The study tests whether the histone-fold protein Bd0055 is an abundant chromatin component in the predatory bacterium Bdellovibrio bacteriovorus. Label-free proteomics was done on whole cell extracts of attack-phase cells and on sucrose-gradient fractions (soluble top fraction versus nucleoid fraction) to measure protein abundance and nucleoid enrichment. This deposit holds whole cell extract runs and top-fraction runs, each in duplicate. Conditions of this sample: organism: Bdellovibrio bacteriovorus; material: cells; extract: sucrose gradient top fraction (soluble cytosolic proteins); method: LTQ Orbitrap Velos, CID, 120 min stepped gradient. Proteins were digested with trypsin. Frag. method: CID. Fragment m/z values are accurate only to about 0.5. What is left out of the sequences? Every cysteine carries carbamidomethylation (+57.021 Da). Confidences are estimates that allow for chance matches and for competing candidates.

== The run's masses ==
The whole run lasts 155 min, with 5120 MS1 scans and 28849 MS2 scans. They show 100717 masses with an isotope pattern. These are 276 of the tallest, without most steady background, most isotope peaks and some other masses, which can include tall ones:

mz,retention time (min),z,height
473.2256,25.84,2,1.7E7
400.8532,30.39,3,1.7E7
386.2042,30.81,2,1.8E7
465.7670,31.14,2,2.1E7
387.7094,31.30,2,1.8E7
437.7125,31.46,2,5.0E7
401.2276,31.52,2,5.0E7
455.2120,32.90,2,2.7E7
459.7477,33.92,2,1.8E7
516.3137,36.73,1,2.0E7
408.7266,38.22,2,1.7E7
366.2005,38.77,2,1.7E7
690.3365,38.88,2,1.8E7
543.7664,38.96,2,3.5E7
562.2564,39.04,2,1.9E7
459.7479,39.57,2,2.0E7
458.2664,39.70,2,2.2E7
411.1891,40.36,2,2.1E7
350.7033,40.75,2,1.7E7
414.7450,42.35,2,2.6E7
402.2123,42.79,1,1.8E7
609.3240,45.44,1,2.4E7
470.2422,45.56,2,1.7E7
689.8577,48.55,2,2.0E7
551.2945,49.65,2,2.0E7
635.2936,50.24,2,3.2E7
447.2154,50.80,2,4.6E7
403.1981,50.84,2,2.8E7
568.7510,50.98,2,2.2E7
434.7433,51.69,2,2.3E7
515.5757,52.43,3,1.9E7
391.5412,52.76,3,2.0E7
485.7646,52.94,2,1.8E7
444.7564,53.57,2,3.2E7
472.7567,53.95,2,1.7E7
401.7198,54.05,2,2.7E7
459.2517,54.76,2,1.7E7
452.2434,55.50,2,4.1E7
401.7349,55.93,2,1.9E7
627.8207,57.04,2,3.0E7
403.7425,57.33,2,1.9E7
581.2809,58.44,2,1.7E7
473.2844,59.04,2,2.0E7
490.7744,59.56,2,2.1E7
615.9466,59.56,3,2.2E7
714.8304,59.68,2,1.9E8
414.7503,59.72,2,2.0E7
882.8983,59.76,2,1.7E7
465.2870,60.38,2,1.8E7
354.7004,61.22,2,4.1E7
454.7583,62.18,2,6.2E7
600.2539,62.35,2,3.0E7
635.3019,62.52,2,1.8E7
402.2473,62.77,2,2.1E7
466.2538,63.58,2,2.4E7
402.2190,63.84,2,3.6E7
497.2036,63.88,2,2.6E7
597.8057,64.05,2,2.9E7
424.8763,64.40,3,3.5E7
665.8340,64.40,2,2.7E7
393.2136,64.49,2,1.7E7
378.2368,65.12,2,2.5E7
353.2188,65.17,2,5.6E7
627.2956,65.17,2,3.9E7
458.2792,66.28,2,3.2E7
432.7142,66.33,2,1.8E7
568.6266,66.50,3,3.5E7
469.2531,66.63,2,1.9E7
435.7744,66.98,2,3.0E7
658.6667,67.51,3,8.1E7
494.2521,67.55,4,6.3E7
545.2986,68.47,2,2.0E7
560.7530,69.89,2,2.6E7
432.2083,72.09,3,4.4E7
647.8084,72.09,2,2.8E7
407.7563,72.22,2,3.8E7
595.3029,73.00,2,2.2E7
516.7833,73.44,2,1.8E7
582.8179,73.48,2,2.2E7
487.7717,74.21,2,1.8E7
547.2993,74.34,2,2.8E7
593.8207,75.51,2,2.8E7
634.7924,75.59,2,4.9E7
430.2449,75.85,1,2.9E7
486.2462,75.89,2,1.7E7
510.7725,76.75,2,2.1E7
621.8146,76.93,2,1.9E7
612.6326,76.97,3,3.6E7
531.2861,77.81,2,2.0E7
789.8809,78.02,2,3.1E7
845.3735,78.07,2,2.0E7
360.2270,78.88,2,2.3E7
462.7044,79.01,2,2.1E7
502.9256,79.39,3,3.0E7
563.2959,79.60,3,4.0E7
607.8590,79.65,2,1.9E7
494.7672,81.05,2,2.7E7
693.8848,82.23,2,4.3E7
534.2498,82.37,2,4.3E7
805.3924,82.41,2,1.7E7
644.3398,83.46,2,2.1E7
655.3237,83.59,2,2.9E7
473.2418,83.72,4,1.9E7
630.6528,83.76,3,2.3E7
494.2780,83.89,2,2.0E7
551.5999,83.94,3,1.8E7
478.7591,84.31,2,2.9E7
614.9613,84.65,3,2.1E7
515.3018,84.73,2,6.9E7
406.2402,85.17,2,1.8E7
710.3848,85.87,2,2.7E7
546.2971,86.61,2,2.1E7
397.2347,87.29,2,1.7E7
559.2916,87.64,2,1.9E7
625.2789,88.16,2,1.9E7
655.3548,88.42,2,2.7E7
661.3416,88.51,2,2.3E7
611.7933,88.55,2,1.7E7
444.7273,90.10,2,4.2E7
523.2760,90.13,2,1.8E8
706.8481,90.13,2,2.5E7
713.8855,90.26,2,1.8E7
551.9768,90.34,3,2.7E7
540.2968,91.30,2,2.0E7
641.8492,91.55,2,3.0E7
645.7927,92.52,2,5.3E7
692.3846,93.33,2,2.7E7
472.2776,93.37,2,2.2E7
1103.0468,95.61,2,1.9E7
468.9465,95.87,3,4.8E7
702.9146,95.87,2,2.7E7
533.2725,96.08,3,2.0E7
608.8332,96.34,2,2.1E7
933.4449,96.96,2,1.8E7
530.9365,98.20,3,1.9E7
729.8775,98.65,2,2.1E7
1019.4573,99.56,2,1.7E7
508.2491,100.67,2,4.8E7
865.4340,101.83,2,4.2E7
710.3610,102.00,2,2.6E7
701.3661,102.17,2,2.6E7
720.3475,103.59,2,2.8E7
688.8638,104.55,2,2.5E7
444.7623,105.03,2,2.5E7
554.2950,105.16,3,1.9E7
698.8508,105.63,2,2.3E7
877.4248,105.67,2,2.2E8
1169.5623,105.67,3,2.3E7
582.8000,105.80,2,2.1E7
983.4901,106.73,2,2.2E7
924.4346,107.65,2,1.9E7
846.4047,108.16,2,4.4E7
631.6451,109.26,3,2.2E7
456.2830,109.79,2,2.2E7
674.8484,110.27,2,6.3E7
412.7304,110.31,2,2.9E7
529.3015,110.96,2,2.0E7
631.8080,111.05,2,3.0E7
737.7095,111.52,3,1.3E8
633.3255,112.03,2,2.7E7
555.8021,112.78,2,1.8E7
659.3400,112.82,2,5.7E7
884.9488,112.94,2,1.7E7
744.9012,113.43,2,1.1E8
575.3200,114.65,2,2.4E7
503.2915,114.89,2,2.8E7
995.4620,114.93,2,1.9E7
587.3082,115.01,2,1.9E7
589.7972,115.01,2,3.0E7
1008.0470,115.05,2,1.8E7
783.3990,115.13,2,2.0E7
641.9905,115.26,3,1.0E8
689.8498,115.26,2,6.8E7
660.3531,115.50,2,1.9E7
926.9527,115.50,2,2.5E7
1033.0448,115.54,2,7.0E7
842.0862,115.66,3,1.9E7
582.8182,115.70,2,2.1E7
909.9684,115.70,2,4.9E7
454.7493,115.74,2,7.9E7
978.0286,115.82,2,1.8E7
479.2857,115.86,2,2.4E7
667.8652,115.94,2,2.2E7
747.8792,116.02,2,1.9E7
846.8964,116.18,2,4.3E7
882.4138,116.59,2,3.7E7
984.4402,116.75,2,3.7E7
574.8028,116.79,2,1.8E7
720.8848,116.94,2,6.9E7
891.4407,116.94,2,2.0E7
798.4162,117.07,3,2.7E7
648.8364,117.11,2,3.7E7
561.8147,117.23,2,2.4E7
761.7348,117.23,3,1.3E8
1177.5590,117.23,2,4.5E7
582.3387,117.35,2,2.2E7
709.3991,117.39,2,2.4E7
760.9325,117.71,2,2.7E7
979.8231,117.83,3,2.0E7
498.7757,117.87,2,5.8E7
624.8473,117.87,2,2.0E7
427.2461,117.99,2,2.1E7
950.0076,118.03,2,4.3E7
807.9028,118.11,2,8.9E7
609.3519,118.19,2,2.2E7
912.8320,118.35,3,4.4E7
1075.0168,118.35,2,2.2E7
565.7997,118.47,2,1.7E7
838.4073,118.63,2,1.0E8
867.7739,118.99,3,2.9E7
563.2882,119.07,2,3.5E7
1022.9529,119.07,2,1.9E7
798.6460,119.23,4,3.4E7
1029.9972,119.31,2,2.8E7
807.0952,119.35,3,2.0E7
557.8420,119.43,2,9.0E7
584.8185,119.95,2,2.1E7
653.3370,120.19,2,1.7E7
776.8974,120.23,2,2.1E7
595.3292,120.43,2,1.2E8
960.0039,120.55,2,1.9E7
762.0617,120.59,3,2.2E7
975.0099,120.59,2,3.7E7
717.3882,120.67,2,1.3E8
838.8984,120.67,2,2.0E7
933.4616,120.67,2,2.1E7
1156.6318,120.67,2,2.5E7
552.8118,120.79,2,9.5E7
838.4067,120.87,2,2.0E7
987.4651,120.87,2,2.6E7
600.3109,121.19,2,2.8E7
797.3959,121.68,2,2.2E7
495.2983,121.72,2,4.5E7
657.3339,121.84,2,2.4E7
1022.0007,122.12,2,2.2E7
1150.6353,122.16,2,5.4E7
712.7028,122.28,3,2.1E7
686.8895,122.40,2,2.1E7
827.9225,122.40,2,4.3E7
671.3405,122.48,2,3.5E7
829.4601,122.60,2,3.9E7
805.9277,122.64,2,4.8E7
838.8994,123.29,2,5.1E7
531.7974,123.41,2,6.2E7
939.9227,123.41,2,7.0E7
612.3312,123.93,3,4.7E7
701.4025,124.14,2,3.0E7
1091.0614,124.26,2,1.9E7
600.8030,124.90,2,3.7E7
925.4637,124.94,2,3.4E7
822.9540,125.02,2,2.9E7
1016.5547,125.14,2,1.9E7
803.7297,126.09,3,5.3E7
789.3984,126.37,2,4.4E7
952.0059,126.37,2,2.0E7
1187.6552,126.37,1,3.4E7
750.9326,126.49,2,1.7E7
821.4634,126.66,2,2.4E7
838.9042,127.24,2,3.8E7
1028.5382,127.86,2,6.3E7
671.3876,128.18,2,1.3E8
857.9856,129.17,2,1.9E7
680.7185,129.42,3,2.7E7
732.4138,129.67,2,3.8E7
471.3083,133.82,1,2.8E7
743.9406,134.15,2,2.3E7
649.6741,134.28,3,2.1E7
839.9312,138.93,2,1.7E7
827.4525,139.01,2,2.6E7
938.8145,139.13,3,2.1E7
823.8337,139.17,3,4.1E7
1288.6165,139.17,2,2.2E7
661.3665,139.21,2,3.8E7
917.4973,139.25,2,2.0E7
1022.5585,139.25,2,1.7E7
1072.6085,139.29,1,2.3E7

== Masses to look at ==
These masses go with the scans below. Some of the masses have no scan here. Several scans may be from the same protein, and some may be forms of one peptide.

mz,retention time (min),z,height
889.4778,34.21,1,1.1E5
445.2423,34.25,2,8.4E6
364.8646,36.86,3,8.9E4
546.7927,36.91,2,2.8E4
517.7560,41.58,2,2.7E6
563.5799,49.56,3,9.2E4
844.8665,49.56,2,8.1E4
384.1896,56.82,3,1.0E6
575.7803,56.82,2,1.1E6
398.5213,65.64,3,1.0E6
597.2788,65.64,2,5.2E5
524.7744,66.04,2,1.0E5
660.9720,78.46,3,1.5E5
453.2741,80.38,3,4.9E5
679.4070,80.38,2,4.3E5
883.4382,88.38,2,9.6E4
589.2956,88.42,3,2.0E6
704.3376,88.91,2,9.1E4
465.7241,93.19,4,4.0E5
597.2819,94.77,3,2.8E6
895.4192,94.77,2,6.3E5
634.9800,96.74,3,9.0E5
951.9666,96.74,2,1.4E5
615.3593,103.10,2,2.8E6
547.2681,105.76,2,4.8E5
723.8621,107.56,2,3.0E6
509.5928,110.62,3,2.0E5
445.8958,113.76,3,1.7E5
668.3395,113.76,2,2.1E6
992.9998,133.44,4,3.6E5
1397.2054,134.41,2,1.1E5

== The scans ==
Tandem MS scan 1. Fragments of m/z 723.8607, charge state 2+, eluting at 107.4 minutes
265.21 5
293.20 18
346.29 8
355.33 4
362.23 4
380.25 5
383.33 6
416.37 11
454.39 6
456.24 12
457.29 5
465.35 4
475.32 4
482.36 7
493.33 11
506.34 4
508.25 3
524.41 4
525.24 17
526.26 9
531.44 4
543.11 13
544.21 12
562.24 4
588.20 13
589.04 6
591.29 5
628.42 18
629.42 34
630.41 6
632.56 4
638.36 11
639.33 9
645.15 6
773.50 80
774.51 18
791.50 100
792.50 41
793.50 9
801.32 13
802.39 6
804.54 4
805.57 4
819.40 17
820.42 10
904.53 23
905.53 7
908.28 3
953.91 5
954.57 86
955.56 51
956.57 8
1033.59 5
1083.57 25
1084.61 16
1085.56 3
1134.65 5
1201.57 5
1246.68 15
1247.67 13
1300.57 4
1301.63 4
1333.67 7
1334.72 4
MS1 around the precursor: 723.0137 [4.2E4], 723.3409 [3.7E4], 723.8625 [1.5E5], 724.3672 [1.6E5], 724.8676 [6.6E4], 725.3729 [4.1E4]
Proposed peptide: ISYEYYPDGLVK (almost certain, 99%)
What each peak is:
  791.50 y7
  954.57 y8
  773.50 y7-H2O
  955.56 y8+i
  792.50 y7+i
  1083.57 y9
  628.42 y6
  819.40 b6
  1084.61 y9+i
  1246.68 y10
  801.32 b6-H2O
  1247.67 y10+i
  416.37 y4
  493.33 b4
  638.36 b5-H2O
  820.42 b6+i
  346.29 b3-H2O
  1333.67 y11
  802.39 b6-H2O+i
  1201.57 b10
  1334.72 y11+i
  475.32 b4-H2O
  465.35 a4
  1300.57 b11
  1301.63 b11+i
  531.44 y5

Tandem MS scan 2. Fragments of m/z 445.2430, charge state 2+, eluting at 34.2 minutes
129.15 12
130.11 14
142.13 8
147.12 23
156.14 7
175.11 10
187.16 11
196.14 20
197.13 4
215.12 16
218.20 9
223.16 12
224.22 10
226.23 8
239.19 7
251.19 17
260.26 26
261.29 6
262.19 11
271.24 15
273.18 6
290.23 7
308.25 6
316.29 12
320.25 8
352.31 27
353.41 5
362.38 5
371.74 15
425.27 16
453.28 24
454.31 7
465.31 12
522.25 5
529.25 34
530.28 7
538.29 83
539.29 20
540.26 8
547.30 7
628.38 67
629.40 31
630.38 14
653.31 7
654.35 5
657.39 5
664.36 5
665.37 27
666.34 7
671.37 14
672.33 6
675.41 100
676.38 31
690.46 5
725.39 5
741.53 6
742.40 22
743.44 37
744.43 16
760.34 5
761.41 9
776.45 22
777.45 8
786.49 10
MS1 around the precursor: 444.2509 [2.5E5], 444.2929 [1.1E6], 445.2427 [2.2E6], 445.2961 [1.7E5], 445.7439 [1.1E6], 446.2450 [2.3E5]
Proposed peptide: LTHIYDK (almost certain, 99%)
What each peak is:
  675.41 y5
  538.29 y4
  628.38 b5
  743.44 b6
  676.38 y5+i
  629.40 b5+i
  352.31 b3
  147.12 y1
  776.45 y6
  539.29 y4+i
  744.43 b6+i
  215.12 b2
  425.27 y3
  130.11 y1-NH3
  465.31 b4
  129.15 y1-H2O
  187.16 a2
  262.19 y2
  777.45 y6+i
  657.39 y5-H2O
  725.39 b6-H2O
  353.41 b3+i

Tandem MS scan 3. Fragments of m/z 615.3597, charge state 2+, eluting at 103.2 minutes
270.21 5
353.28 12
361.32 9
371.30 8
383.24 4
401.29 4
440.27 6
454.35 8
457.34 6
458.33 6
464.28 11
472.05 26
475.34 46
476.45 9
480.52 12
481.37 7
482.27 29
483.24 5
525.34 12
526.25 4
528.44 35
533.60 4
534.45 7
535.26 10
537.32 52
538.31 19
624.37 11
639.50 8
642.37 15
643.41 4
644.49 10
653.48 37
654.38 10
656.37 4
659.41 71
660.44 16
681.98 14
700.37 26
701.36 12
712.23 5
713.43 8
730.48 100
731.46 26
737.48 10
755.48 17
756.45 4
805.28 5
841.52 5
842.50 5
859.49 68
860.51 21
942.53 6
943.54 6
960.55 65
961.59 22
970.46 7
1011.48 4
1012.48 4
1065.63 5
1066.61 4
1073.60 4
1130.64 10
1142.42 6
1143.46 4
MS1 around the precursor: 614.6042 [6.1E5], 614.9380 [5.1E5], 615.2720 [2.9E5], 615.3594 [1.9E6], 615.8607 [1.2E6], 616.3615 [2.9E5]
Proposed peptide: VGLTEAAINTLK (highly likely, 90%); VGLTEAAITNLK (less likely, 5%)
What each peak is, taking the likeliest candidate:
  730.48 y7
  659.41 y6
  859.49 y8
  960.55 y9
  537.32 y10^2
  475.34 y4
  528.44 y10-H2O^2
  482.27 b5-H2O
  731.46 y7+i
  961.59 y9+i
  860.51 y8+i
  755.48 b8
  660.44 y6+i
  642.37 b7
  353.28 b4-H2O
  624.37 b7-H2O
  1130.64 y11
  737.48 b8-H2O
  361.32 y3
  476.45 y4+i
  371.30 b4
  713.43 y7-NH3
  970.46 b10
  458.33 y4-NH3
  457.34 y4-H2O
  270.21 b3
  842.50 y8-NH3
  1065.63 b11-H2O
  643.41 b7+i
  756.45 b8+i
  1073.60 y10

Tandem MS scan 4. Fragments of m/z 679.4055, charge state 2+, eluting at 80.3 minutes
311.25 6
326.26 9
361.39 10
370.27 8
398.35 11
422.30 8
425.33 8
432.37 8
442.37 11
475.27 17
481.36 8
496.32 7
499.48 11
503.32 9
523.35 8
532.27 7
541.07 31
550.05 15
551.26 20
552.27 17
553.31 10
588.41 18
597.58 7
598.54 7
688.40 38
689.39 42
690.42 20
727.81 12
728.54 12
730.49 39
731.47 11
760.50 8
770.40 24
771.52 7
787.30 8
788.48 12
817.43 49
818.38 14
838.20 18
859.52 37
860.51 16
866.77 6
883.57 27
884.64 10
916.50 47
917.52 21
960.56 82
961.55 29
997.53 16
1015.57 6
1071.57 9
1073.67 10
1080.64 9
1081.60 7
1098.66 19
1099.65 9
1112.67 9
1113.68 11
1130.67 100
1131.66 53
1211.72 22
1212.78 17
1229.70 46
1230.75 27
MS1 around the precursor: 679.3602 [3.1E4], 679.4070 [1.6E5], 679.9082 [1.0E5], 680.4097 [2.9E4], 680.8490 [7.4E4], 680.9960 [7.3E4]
Against scan 3, this peptide measures about 128.09 Da heavier. Shared peaks include scan 3's y3, y4, y7, y8, y9, y10 and y11. Moved by the same mass: that scan's b3 to 398.35 (b4 here), b7 to 770.40 (b8 here), b8 to 883.57 (b9 here), b10 to 1098.66 (b11 here).
Proposed peptide: KVGLTEAAINTLK (almost certain, 98%)
What each peak is:
  1130.67 y11
  960.56 y9
  1131.66 y11+i
  1229.70 y12
  730.49 y7
  859.52 y8
  961.55 y9+i
  1230.75 y12+i
  883.57 b9
  770.40 b8
  1211.72 b12
  1098.66 b11
  588.41 y5
  1212.78 b12+i
  475.27 y4
  997.53 b10
  860.51 y8+i
  398.35 b4
  731.47 y7+i
  1113.68 y11-NH3
  499.48 b5 or b10^2
  1073.67 y10
  361.39 y3
  884.64 b9+i
  1080.64 b11-H2O
  1099.65 b11+i
  1112.67 y11-H2O
  481.36 b5-H2O
  370.27 a4
  771.52 b8+i

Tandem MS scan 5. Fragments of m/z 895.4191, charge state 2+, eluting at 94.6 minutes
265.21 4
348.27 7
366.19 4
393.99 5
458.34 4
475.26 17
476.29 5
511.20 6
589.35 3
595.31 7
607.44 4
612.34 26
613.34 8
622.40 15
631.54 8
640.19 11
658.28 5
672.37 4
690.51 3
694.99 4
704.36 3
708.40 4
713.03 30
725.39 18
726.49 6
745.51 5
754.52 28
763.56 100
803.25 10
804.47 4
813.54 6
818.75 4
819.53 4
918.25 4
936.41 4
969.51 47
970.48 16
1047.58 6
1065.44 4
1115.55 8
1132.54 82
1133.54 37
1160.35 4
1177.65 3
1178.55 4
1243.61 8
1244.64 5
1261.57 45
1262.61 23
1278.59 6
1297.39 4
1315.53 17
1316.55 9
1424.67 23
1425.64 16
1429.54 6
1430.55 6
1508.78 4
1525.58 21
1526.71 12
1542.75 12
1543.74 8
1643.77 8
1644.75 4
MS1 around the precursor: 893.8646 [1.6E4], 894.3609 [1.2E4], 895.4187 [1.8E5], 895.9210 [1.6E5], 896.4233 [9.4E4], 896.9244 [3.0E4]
Proposed peptide: TYTYEYDELHNLTK (almost certain, 99%)
What each peak is:
  763.56 y12^2
  1132.54 y9
  969.51 y8
  1261.57 y10
  1133.54 y9+i
  713.03 y11^2
  754.52 y12-H2O^2
  612.34 y5
  1424.67 y11
  1262.61 y10+i
  1525.58 b12-NH3 or y12
  725.39 y6
  475.26 y4
  1315.53 b10
  970.48 y8+i
  1425.64 y11+i
  622.40 y10-H2O^2
  1542.75 b12
  640.19 b5-H2O
  803.25 b6-H2O
  1316.55 b10+i
  631.54 y10^2
  1643.77 b13
  1243.61 y10-H2O
  613.34 y5+i
  1543.74 b12+i
  1115.55 y9-NH3
  348.27 b3-H2O
  595.31 y5-NH3
  726.49 y6+i
  511.20 b4-H2O
  1429.54 b11
  1430.55 b11+i
  658.28 b5
  476.29 y4+i
  265.21 b2
  1178.55 b9
  1644.75 b13+i
  366.19 b3
  1065.44 b8
  458.34 y4-NH3
  708.40 y6-NH3
  936.41 b7
  918.25 b7-H2O

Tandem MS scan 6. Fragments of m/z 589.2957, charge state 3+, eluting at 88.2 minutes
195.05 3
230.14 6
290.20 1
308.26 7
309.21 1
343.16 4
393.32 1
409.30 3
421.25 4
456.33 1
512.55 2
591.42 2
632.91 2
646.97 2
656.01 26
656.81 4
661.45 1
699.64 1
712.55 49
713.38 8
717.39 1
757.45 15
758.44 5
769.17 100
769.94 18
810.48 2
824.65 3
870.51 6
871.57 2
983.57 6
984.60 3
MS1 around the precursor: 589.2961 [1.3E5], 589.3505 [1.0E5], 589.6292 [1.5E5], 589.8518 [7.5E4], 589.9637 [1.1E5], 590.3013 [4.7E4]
Proposed peptide: TQLLEDDSLRADYAR (highly likely, 90%)
What each peak is:
  769.17 y13^2
  712.55 y12^2
  656.01 y11^2
  230.14 b2
  343.16 b3
  409.30 y3
  646.97 y11-H2O^2
  591.42 y10^2
  456.33 b4

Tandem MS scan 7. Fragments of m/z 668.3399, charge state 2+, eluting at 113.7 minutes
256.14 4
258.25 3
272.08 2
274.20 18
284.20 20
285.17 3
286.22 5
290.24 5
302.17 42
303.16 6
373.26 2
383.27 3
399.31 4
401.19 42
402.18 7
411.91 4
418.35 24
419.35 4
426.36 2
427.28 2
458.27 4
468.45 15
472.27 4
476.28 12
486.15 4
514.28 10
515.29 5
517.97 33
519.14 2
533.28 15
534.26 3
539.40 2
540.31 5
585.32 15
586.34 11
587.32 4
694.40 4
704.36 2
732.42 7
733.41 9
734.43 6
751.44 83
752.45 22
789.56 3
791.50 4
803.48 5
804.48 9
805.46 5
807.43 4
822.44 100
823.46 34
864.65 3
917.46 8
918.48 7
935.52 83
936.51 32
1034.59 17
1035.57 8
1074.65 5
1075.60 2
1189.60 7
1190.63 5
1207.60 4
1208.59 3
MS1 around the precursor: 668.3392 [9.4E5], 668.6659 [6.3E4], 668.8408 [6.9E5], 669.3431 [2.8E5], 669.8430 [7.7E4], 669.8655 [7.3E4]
Proposed peptide: DWVLAFADRDK (almost certain, 99%)
What each peak is:
  822.44 y7
  751.44 y6
  935.52 y8
  401.19 b3
  302.17 b2
  823.46 y7+i
  517.97 y9^2
  936.51 y8+i
  418.35 y3
  752.45 y6+i
  284.20 b2-H2O
  274.20 a2
  1034.59 y9
  585.32 b5
  533.28 y4
  468.45 y8^2
  514.28 b4
  804.48 y7-H2O
  733.41 y6-H2O
  1035.57 y9+i
  917.46 y8-H2O
  1189.60 b10
  402.18 b3+i
  732.42 b6
  1074.65 b9
  1190.63 b10+i
  803.48 b7
  419.35 y3+i
  411.91 y7^2
  534.26 y4+i
  383.27 b3-H2O
  1075.60 b9+i
  704.36 a6
  373.26 a3

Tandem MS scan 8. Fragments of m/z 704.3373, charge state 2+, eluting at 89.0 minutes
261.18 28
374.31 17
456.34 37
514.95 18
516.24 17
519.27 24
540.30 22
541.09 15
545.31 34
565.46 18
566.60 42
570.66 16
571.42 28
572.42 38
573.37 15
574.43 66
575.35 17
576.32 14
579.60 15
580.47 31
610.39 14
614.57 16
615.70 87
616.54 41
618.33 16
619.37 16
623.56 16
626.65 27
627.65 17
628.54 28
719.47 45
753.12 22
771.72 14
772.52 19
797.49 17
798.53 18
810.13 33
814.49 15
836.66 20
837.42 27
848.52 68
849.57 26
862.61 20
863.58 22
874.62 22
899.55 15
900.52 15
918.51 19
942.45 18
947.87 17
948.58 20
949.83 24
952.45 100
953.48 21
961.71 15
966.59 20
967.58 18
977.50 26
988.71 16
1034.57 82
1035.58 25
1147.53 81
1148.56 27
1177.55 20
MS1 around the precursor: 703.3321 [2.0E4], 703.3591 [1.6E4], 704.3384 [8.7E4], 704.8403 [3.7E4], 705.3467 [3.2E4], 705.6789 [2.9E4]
Proposed peptide: MELGEESLTAAEK (almost certain, 99%)
What each peak is:
  1034.57 y10
  1147.53 y11
  848.52 y8
  574.43 y11^2
  719.47 y7
  261.18 b2
  1148.56 y11+i
  977.50 y9
  849.57 y8+i
  1035.58 y10+i
  519.27 y5
  374.31 b3

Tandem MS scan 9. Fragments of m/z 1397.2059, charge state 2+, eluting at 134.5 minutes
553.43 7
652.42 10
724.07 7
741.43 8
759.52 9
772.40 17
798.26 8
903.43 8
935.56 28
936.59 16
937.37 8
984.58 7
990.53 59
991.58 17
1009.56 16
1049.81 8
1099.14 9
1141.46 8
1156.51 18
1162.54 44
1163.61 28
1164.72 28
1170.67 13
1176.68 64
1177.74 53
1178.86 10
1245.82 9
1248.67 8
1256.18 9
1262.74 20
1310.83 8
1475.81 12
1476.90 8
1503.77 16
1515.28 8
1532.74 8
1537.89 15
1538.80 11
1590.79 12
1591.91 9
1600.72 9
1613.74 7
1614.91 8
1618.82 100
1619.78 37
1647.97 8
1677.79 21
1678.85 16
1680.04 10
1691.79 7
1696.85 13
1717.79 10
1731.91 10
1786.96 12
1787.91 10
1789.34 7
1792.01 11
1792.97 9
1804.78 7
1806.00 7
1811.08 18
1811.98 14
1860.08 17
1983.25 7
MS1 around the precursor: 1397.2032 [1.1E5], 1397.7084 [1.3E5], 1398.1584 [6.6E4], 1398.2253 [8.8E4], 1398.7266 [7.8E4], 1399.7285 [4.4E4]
Proposed peptide: GLGEFSSVPEISDTLVNLYGNEVPTR (highly likely, 90%)
What each peak is:
  1162.54 y10
  1163.61 y10+i
  935.56 y8
  1677.79 y15
  772.40 y7
  1678.85 y15+i
  936.59 y8+i
  1590.79 y14
  1475.81 y13
  759.52 b8-H2O
  1591.91 y14+i
  1614.91 b16-H2O+i
  1476.90 y13+i
  1049.81 y19-H2O^2
  1532.74 b15
  1613.74 b16-H2O

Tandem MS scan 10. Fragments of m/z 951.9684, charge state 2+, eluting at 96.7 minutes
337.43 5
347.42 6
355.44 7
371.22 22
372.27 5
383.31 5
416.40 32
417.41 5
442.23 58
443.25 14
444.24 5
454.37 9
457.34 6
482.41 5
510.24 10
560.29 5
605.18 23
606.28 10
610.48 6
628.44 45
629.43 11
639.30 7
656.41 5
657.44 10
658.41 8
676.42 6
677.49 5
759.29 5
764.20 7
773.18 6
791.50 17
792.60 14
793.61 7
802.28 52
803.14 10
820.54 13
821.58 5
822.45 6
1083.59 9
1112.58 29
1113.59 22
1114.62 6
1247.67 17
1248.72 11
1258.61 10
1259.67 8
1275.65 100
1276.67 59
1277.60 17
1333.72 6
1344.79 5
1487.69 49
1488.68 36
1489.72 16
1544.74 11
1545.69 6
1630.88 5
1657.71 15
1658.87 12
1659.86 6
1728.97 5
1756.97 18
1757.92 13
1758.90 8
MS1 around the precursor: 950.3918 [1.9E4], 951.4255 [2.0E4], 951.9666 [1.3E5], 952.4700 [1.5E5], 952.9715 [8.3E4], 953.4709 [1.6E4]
Relative to scan 1, this peptide measures about 456.22 Da heavier. The peaks in common include that scan's y4, y6, y7, y9 and y11. Moved by the same mass: that scan's b6 to 1275.65 (b10 here), b10 to 1657.71 (b14 here), b11 to 1756.97 (b15 here).
Proposed peptide: NADRISYEYYPDGLVK (almost certain, 99%)
What each peak is:
  1275.65 b10
  1276.67 b10+i
  802.28 y13^2
  1487.69 b12
  628.44 y6
  1488.68 b12+i
  416.40 y4
  1112.58 b9
  1113.59 b9+i
  1756.97 b15
  1247.67 a10
  791.50 y7
  1657.71 b14
  1757.92 b15+i
  820.54 b7
  1658.87 b14+i
  1544.74 b13
  657.44 b6
  1258.61 b10-NH3
  1083.59 y9
  1259.67 b10-NH3+i
  639.30 b6-H2O
  457.34 b4
  610.48 y6-H2O
  1333.72 y11
  1545.69 b13+i
  1728.97 a15
  821.58 b7+i
  1344.79 a11
  417.41 y4+i

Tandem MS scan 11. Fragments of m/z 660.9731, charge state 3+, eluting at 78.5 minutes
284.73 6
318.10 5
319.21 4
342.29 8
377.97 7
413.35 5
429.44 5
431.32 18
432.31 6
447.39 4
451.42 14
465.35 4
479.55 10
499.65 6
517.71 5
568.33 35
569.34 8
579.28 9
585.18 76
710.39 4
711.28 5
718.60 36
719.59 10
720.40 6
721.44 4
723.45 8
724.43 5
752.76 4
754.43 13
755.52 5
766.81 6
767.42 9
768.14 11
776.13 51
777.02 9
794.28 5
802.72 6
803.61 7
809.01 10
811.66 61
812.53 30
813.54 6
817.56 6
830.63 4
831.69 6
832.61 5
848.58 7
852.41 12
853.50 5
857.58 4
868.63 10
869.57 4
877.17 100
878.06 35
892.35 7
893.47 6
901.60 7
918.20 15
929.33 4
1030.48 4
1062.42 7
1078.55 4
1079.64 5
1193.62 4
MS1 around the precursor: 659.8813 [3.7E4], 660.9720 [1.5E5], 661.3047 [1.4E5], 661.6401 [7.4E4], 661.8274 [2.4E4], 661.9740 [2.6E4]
Proposed peptide: EVMADNKYEFWHQQR (almost certain, 99%)
What each peak is:
  877.17 y13^2
  585.18 y13^3
  811.66 y12^2
  776.13 y11^2 or b12^2
  718.60 y10^2
  568.33 y4
  431.32 y3 or b4
  451.42 y6^2
  754.43 y5
  479.55 y10^3
  569.34 y4+i
  342.29 b3-H2O
  901.60 y6
  755.52 y5+i
  1030.48 y7
  1193.62 y8

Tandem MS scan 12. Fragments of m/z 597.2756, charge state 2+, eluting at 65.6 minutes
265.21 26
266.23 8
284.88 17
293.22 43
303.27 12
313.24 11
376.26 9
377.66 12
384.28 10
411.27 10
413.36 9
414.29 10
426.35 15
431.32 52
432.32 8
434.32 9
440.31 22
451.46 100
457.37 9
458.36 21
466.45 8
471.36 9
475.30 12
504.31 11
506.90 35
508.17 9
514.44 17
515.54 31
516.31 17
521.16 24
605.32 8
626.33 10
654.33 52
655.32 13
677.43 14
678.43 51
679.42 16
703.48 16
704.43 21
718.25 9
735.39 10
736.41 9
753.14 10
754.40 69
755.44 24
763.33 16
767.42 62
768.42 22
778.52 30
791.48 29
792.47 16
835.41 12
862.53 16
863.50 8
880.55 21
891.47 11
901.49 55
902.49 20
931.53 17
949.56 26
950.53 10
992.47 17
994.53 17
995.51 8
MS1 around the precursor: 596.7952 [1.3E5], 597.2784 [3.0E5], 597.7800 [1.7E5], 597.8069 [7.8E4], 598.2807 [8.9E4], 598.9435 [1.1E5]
Against scan 11, this peptide measures about 787.36 Da lighter. Recurring here: that scan's y5, y6 and y6^2.
Proposed peptide: YEFWHQQR (almost certain, 99%)
What each peak is:
  451.46 y6^2
  754.40 y5
  901.49 y6
  431.32 y3
  293.22 b2
  265.21 a2
  755.44 y5+i
  440.31 b3
  902.49 y6+i
  284.88 y4^2
  763.33 b5
  303.27 y2
  891.47 b6
  414.29 y3-NH3
  626.33 b4
  432.32 y3+i

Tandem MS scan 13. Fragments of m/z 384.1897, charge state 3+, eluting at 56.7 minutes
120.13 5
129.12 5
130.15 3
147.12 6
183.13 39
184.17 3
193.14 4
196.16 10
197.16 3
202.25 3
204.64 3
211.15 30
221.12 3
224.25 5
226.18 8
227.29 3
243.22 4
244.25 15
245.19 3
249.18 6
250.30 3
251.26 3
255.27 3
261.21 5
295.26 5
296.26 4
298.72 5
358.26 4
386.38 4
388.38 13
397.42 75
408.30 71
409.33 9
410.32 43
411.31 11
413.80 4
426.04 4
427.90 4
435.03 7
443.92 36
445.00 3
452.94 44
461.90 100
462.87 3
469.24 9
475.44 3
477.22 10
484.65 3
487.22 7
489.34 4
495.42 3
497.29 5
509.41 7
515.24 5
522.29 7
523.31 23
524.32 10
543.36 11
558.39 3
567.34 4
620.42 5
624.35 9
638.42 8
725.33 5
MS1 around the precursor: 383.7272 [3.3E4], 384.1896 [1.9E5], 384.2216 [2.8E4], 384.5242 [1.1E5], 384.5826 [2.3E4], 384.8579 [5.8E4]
Proposed peptide: EVEHFTFNK (almost certain, 99%)
What each peak is:
  461.90 y7^2
  397.42 y6^2
  408.30 y3
  452.94 y7-H2O^2
  211.15 b2-H2O
  244.25 y2-NH3
  388.38 y6-H2O^2
  477.22 b4-H2O
  624.35 b5-H2O
  409.33 y3+i
  509.41 y4
  147.12 y1
  261.21 y2
  120.13 Imm-F
  358.26 b3

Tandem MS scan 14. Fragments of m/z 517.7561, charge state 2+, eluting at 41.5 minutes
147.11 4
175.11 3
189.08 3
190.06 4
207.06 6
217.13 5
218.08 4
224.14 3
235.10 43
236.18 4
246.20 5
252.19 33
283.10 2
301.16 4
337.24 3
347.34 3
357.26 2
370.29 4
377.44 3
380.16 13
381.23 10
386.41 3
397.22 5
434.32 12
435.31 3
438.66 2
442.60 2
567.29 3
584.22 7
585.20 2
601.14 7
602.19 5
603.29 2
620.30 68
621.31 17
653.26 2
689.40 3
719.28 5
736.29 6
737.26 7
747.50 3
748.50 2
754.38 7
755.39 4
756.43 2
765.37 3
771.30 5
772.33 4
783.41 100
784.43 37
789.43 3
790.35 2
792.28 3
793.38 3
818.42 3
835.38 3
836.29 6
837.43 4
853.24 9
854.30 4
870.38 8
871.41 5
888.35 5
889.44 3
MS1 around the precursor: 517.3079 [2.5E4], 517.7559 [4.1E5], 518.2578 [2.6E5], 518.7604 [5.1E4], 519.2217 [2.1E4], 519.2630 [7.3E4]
Proposed peptide: NHYWSTVK (almost certain, 99%)
What each peak is:
  783.41 y6
  620.30 y5
  235.10 b2-NH3
  784.43 y6+i
  252.19 b2
  621.31 y5+i
  434.32 y4
  870.38 b7-H2O
  584.22 b4-NH3
  771.30 b6-H2O
  397.22 b3-H2O
  888.35 b7
  246.20 y2
  147.11 y1
  889.44 b7+i
  789.43 b6
  347.34 y3
  765.37 y6-H2O
  435.31 y4+i
  224.14 a2
  585.20 b4-NH3+i

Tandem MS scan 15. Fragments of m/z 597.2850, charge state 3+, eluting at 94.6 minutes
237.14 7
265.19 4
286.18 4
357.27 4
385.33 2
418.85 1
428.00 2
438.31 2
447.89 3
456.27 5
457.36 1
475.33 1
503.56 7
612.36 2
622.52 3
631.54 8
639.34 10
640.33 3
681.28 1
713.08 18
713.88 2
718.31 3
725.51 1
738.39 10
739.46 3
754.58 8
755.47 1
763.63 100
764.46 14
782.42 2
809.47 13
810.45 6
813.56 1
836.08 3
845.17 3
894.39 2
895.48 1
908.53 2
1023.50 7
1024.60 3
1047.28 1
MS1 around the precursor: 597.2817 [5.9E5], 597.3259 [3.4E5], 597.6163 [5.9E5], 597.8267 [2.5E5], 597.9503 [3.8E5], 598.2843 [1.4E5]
The same neutral mass as scan 5, in a different charge state and at about the same time. The peaks in common include that scan's b2, y4, y5, y10^2, y11^2 and y12^2.
Proposed peptide: TYTYEYDELHNLTK (almost certain, 99%)
What each peak is:
  763.63 y12^2
  713.08 y11^2
  631.54 y10^2
  237.14 a2
  265.19 b2
  845.17 y13^2
  428.00 y7^2
  612.36 y5
  475.33 y4

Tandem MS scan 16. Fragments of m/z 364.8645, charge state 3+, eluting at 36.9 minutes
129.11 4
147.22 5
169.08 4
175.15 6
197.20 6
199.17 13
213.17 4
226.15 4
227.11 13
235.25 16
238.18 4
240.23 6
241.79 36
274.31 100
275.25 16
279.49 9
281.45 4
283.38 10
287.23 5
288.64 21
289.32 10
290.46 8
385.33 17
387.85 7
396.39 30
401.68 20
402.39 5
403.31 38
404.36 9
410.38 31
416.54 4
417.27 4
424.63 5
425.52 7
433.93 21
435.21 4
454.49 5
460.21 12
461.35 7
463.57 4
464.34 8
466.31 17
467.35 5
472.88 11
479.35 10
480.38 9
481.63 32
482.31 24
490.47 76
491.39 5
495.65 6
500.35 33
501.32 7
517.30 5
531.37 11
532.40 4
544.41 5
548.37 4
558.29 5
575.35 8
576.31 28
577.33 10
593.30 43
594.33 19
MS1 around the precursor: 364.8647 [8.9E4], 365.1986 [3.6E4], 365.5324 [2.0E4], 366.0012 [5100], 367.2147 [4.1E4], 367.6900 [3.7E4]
Proposed peptide: ILHDNPEVR (almost certain, 99%)
What each peak is:
  274.31 y2
  490.47 y8^2
  593.30 b5
  403.31 y3
  500.35 y4
  410.38 b7^2
  433.93 y7^2
  594.33 b5+i
  385.33 y3-H2O
  199.17 a2
  227.11 b2
  460.21 b8^2
  479.35 b4
  404.36 y3+i
  501.32 y4+i
  175.15 y1
  240.23 b4^2

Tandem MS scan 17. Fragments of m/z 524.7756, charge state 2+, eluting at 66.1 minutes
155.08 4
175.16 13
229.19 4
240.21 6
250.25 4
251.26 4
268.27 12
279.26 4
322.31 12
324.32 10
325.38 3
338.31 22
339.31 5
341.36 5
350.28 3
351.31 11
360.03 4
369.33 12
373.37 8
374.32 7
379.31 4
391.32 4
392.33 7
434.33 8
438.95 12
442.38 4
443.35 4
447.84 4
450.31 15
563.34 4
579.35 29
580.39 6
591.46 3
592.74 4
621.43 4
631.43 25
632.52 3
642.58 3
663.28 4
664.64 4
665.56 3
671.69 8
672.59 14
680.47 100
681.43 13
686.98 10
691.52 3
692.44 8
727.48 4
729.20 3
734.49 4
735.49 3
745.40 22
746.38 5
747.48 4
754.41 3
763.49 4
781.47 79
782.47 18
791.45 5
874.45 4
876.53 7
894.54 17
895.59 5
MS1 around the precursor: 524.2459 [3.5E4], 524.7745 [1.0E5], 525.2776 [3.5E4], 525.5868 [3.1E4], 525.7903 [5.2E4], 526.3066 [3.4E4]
Proposed peptide: GPLTTEQFR (almost certain, 99%)
What each peak is:
  680.47 y5
  781.47 y6
  579.35 y4
  782.47 y6+i
  894.54 y7
  450.31 y3
  175.16 y1
  681.43 y5+i
  438.95 y7-H2O^2
  322.31 y2
  268.27 b3
  369.33 b4
  351.31 b4-H2O
  876.53 y7-H2O
  240.21 a3
  580.39 y4+i
  895.59 y7+i
  447.84 y7^2
  250.25 b3-H2O
  155.08 b2
  442.38 a5
  391.32 y6^2
  763.49 y6-H2O
  727.48 b7
  874.45 b8

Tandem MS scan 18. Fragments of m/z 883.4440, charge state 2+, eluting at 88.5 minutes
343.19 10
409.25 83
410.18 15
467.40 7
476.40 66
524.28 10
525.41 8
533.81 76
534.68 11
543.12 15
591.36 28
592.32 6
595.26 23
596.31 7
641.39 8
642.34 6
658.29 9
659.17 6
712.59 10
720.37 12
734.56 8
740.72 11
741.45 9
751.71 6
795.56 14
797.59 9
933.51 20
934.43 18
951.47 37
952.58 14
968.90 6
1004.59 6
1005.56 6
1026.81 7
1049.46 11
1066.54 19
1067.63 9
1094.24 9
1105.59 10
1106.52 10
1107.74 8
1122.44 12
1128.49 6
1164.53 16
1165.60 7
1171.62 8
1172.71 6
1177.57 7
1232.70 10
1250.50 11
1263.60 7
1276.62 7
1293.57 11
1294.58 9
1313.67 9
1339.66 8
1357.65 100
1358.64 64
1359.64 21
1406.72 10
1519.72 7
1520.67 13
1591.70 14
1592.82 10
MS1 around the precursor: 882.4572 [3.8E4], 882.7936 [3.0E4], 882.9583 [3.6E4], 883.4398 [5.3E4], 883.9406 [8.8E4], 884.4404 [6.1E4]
Same neutral mass as scan 6, at another charge and at about the same time. The peaks in common include scan 6's b3, y3, y10^2 and y12^2.
Proposed peptide: TQLLEDDSLRADYAR (almost certain, 99%)
What each peak is:
  1357.65 b12
  409.25 y3
  533.81 y9^2
  476.40 y8^2
  1358.64 b12+i
  951.47 y8
  591.36 y10^2
  595.26 y5
  933.51 y8-H2O
  1066.54 y9
  1164.53 y10-NH3
  410.18 y3+i
  1591.70 b14
  952.58 y8+i
  1520.67 b13
  1049.46 y9-NH3
  1293.57 y11-NH3
  343.19 b3
  712.59 y12^2
  1406.72 y12-NH3
  524.28 y4
  1592.82 b14+i
  1294.58 y11-NH3+i
  1067.63 y9+i
  1171.62 b10
  1339.66 b12-H2O
  596.31 y5+i
  1165.60 y10-NH3+i
  467.40 y8-H2O^2
  1519.72 y13-NH3
  1172.71 b10+i

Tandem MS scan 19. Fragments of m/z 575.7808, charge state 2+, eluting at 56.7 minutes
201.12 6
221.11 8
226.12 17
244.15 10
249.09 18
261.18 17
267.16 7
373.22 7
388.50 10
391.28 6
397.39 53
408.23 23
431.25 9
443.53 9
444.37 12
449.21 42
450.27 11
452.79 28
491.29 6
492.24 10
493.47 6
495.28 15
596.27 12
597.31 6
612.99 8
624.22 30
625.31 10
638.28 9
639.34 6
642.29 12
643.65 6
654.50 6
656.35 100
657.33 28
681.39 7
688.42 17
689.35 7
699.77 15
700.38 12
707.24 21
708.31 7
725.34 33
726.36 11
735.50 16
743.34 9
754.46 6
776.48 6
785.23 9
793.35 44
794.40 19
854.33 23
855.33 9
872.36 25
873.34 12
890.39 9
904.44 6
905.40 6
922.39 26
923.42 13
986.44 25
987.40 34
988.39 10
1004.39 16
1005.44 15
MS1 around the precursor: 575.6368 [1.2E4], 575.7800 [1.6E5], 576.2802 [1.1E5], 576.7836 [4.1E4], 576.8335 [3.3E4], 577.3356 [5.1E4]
The same neutral mass as scan 13, at another charge and at about the same time. Recurring here: scan 13's y2, y3 and y6^2.
Proposed peptide: EVEHFTFNK (almost certain, 99%)
What each peak is:
  656.35 y5
  397.39 y6^2
  793.35 y6
  987.40 b8-NH3
  725.34 b6-H2O
  624.22 b5-H2O
  657.33 y5+i
  922.39 y7
  986.44 b8-H2O
  872.36 b7-H2O
  408.23 y3
  794.40 y6+i
  261.18 y2
  1004.39 b8
  495.28 b4
  923.42 y7+i
  873.34 b7-H2O+i
  642.29 b5
  726.36 b6-H2O+i
  492.24 y4-NH3
  625.31 b5-H2O+i
  244.15 y2-NH3
  988.39 b8-NH3+i
  890.39 b7
  743.34 b6
  201.12 a2
  491.29 y4-H2O
  776.48 y6-NH3
  391.28 y3-NH3
  905.40 y7-NH3
  904.44 y7-H2O

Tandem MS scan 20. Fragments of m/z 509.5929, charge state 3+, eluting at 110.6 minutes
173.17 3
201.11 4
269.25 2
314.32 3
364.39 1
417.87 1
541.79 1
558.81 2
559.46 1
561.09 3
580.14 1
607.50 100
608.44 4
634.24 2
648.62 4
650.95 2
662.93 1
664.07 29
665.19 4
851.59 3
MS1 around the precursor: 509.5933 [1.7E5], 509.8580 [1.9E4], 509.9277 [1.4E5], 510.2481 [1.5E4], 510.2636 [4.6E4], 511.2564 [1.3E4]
Proposed peptide: VTINNETGEEHKR (more likely than not, 70%)
What each peak is:
  607.50 y10^2
  664.07 y11^2
  201.11 b2
  314.32 b3
  173.17 a2

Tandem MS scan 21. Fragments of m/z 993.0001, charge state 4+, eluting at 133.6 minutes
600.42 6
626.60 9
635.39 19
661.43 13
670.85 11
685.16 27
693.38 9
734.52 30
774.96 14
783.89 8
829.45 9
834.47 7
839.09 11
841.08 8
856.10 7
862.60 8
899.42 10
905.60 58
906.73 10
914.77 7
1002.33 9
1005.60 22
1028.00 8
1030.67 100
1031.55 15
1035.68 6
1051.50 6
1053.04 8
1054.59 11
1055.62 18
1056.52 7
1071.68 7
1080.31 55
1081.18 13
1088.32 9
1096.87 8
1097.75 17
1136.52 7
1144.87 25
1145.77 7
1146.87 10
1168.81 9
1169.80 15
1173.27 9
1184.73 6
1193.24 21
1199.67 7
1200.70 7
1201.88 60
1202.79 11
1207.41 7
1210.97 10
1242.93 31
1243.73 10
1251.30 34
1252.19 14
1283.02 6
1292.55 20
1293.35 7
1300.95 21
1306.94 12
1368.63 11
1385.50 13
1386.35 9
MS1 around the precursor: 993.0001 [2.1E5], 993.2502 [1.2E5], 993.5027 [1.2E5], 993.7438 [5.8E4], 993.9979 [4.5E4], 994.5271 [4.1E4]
Proposed peptide: no peptide assigned

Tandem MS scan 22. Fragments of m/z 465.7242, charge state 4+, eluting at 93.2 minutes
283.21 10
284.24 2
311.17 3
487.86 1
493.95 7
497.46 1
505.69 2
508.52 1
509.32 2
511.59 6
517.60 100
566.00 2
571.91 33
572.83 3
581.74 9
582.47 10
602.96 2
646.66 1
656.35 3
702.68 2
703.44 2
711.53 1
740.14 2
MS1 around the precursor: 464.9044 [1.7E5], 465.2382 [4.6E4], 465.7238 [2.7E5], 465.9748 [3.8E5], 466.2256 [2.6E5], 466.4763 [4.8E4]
Proposed peptide: FYAN(+0.98)GREVEHFTFNK (highly likely, 90%)
What each peak is:
  517.60 y13^3
  571.91 y14^3
  283.21 a2
  493.95 y12^3
  656.35 y5
  311.17 b2
  740.14 y12^2

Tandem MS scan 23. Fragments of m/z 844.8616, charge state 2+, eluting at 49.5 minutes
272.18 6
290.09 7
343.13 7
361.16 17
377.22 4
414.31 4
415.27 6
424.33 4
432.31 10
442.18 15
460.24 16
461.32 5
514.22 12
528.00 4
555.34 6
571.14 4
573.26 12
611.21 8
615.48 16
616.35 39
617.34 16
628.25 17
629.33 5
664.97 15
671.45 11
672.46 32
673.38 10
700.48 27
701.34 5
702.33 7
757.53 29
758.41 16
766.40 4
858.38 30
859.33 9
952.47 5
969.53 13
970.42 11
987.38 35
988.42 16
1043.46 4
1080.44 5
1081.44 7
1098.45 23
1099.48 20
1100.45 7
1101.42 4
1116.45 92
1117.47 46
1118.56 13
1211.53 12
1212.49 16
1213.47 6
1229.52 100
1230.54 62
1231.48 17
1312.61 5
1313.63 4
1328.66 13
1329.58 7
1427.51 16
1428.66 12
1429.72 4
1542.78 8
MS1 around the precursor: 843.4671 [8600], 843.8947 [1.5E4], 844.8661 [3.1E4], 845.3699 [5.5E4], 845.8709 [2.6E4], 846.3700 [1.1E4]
Proposed peptide: SSDAVIEETENHDDK (highly likely, 90%)
What each peak is:
  1229.52 y10
  1116.45 y9
  1230.54 y10+i
  1117.47 y9+i
  987.38 y8
  858.38 y7
  700.48 y12^2
  1098.45 y9-H2O
  628.25 y5
  361.16 b4
  1212.49 y10-NH3
  988.42 y8+i
  1427.51 b13
  460.24 b5
  615.48 y10^2
  442.18 b5-H2O
  664.97 y11^2
  1328.66 y11
  1211.53 y10-H2O
  1428.66 b13+i
  514.22 y4
  573.26 b6
  432.31 a5
  859.33 y7+i
  1542.78 b14
  611.21 y5-NH3
  1329.58 y11+i
  343.13 b4-H2O
  290.09 b3
  702.33 b7
  272.18 b3-H2O
  1213.47 y10-NH3+i
  555.34 b6-H2O
  629.33 y5+i
  1312.61 b12
  461.32 b5+i
  1313.63 b12+i
  377.22 y3
  1043.46 b10-H2O

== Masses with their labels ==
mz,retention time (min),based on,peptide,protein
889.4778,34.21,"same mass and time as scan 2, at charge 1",LTHIYDK,Similar to cell wall-associated protein wapA (Q6MRH5)
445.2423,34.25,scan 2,LTHIYDK,Similar to cell wall-associated protein wapA (Q6MRH5)
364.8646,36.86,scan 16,ILHDNPEVR,nolG
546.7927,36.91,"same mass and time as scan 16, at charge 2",ILHDNPEVR,nolG
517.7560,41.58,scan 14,NHYWSTVK,Similar to cell wall-associated protein wapA (Q6MRH5)
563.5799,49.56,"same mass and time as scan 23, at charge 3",SSDAVIEETENHDDK,nolG
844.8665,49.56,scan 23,SSDAVIEETENHDDK,nolG
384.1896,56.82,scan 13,EVEHFTFNK,Similar to cell wall-associated protein wapA (Q6MRH5)
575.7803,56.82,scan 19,EVEHFTFNK,Similar to cell wall-associated protein wapA (Q6MRH5)
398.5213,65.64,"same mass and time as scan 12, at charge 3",YEFWHQQR,Similar to cell wall-associated protein wapA (Q6MRH5)
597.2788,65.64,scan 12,YEFWHQQR,Similar to cell wall-associated protein wapA (Q6MRH5)
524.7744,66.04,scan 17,GPLTTEQFR,nolG
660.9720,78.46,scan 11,EVMADNKYEFWHQQR,Similar to cell wall-associated protein wapA (Q6MRH5)
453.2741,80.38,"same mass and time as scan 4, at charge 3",KVGLTEAAINTLK,Similar to cell wall-associated protein wapA (Q6MRH5)
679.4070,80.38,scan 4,KVGLTEAAINTLK,Similar to cell wall-associated protein wapA (Q6MRH5)
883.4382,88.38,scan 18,TQLLEDDSLRADYAR,Similar to cell wall-associated protein wapA (Q6MRH5)
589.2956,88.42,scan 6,TQLLEDDSLRADYAR,Similar to cell wall-associated protein wapA (Q6MRH5)
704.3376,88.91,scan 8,MELGEESLTAAEK,nolG
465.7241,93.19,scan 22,FYAN(+0.98)GREVEHFTFNK,Similar to cell wall-associated protein wapA (Q6MRH5)
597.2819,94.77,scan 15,TYTYEYDELHNLTK,Similar to cell wall-associated protein wapA (Q6MRH5)
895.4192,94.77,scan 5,TYTYEYDELHNLTK,Similar to cell wall-associated protein wapA (Q6MRH5)
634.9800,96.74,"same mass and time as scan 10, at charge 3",NADRISYEYYPDGLVK,Similar to cell wall-associated protein wapA (Q6MRH5)
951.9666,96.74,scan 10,NADRISYEYYPDGLVK,Similar to cell wall-associated protein wapA (Q6MRH5)
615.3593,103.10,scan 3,VGLTEAAINTLK,Similar to cell wall-associated protein wapA (Q6MRH5)
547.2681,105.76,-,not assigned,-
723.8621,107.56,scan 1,ISYEYYPDGLVK,Similar to cell wall-associated protein wapA (Q6MRH5)
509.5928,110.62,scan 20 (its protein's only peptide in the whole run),VTINNETGEEHKR (uncertain),"histidine kinase (Q6MK37), if the peptide is right (rests on one peptide)"
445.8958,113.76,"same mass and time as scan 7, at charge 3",DWVLAFADRDK,Similar to cell wall-associated protein wapA (Q6MRH5)
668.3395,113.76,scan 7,DWVLAFADRDK,Similar to cell wall-associated protein wapA (Q6MRH5)
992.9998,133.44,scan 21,not assigned,-
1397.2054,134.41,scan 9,GLGEFSSVPEISDTLVNLYGNEVPTR,nolG

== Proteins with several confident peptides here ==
- Scans 1, 2, 3, 4, 5, 6, 7, 10, 11, 12, 13, 14, 15, 18, 19 and 22: 13 peptides of Similar to cell wall-associated protein wapA (Bd0109, Q6MRH5). These scans cover residues 118-145, 159-173, 194-200, 266-279, 297-307, 323-330, 336-350 and 386-401 of its 550 residues.
- Scans 8, 9, 16, 17 and 23: 5 peptides of Efflux transporter (nolG, Q6MIU0). These scans cover residues 230-255, 417-429, 602-610, 639-647 and 1050-1064 of its 1070 residues.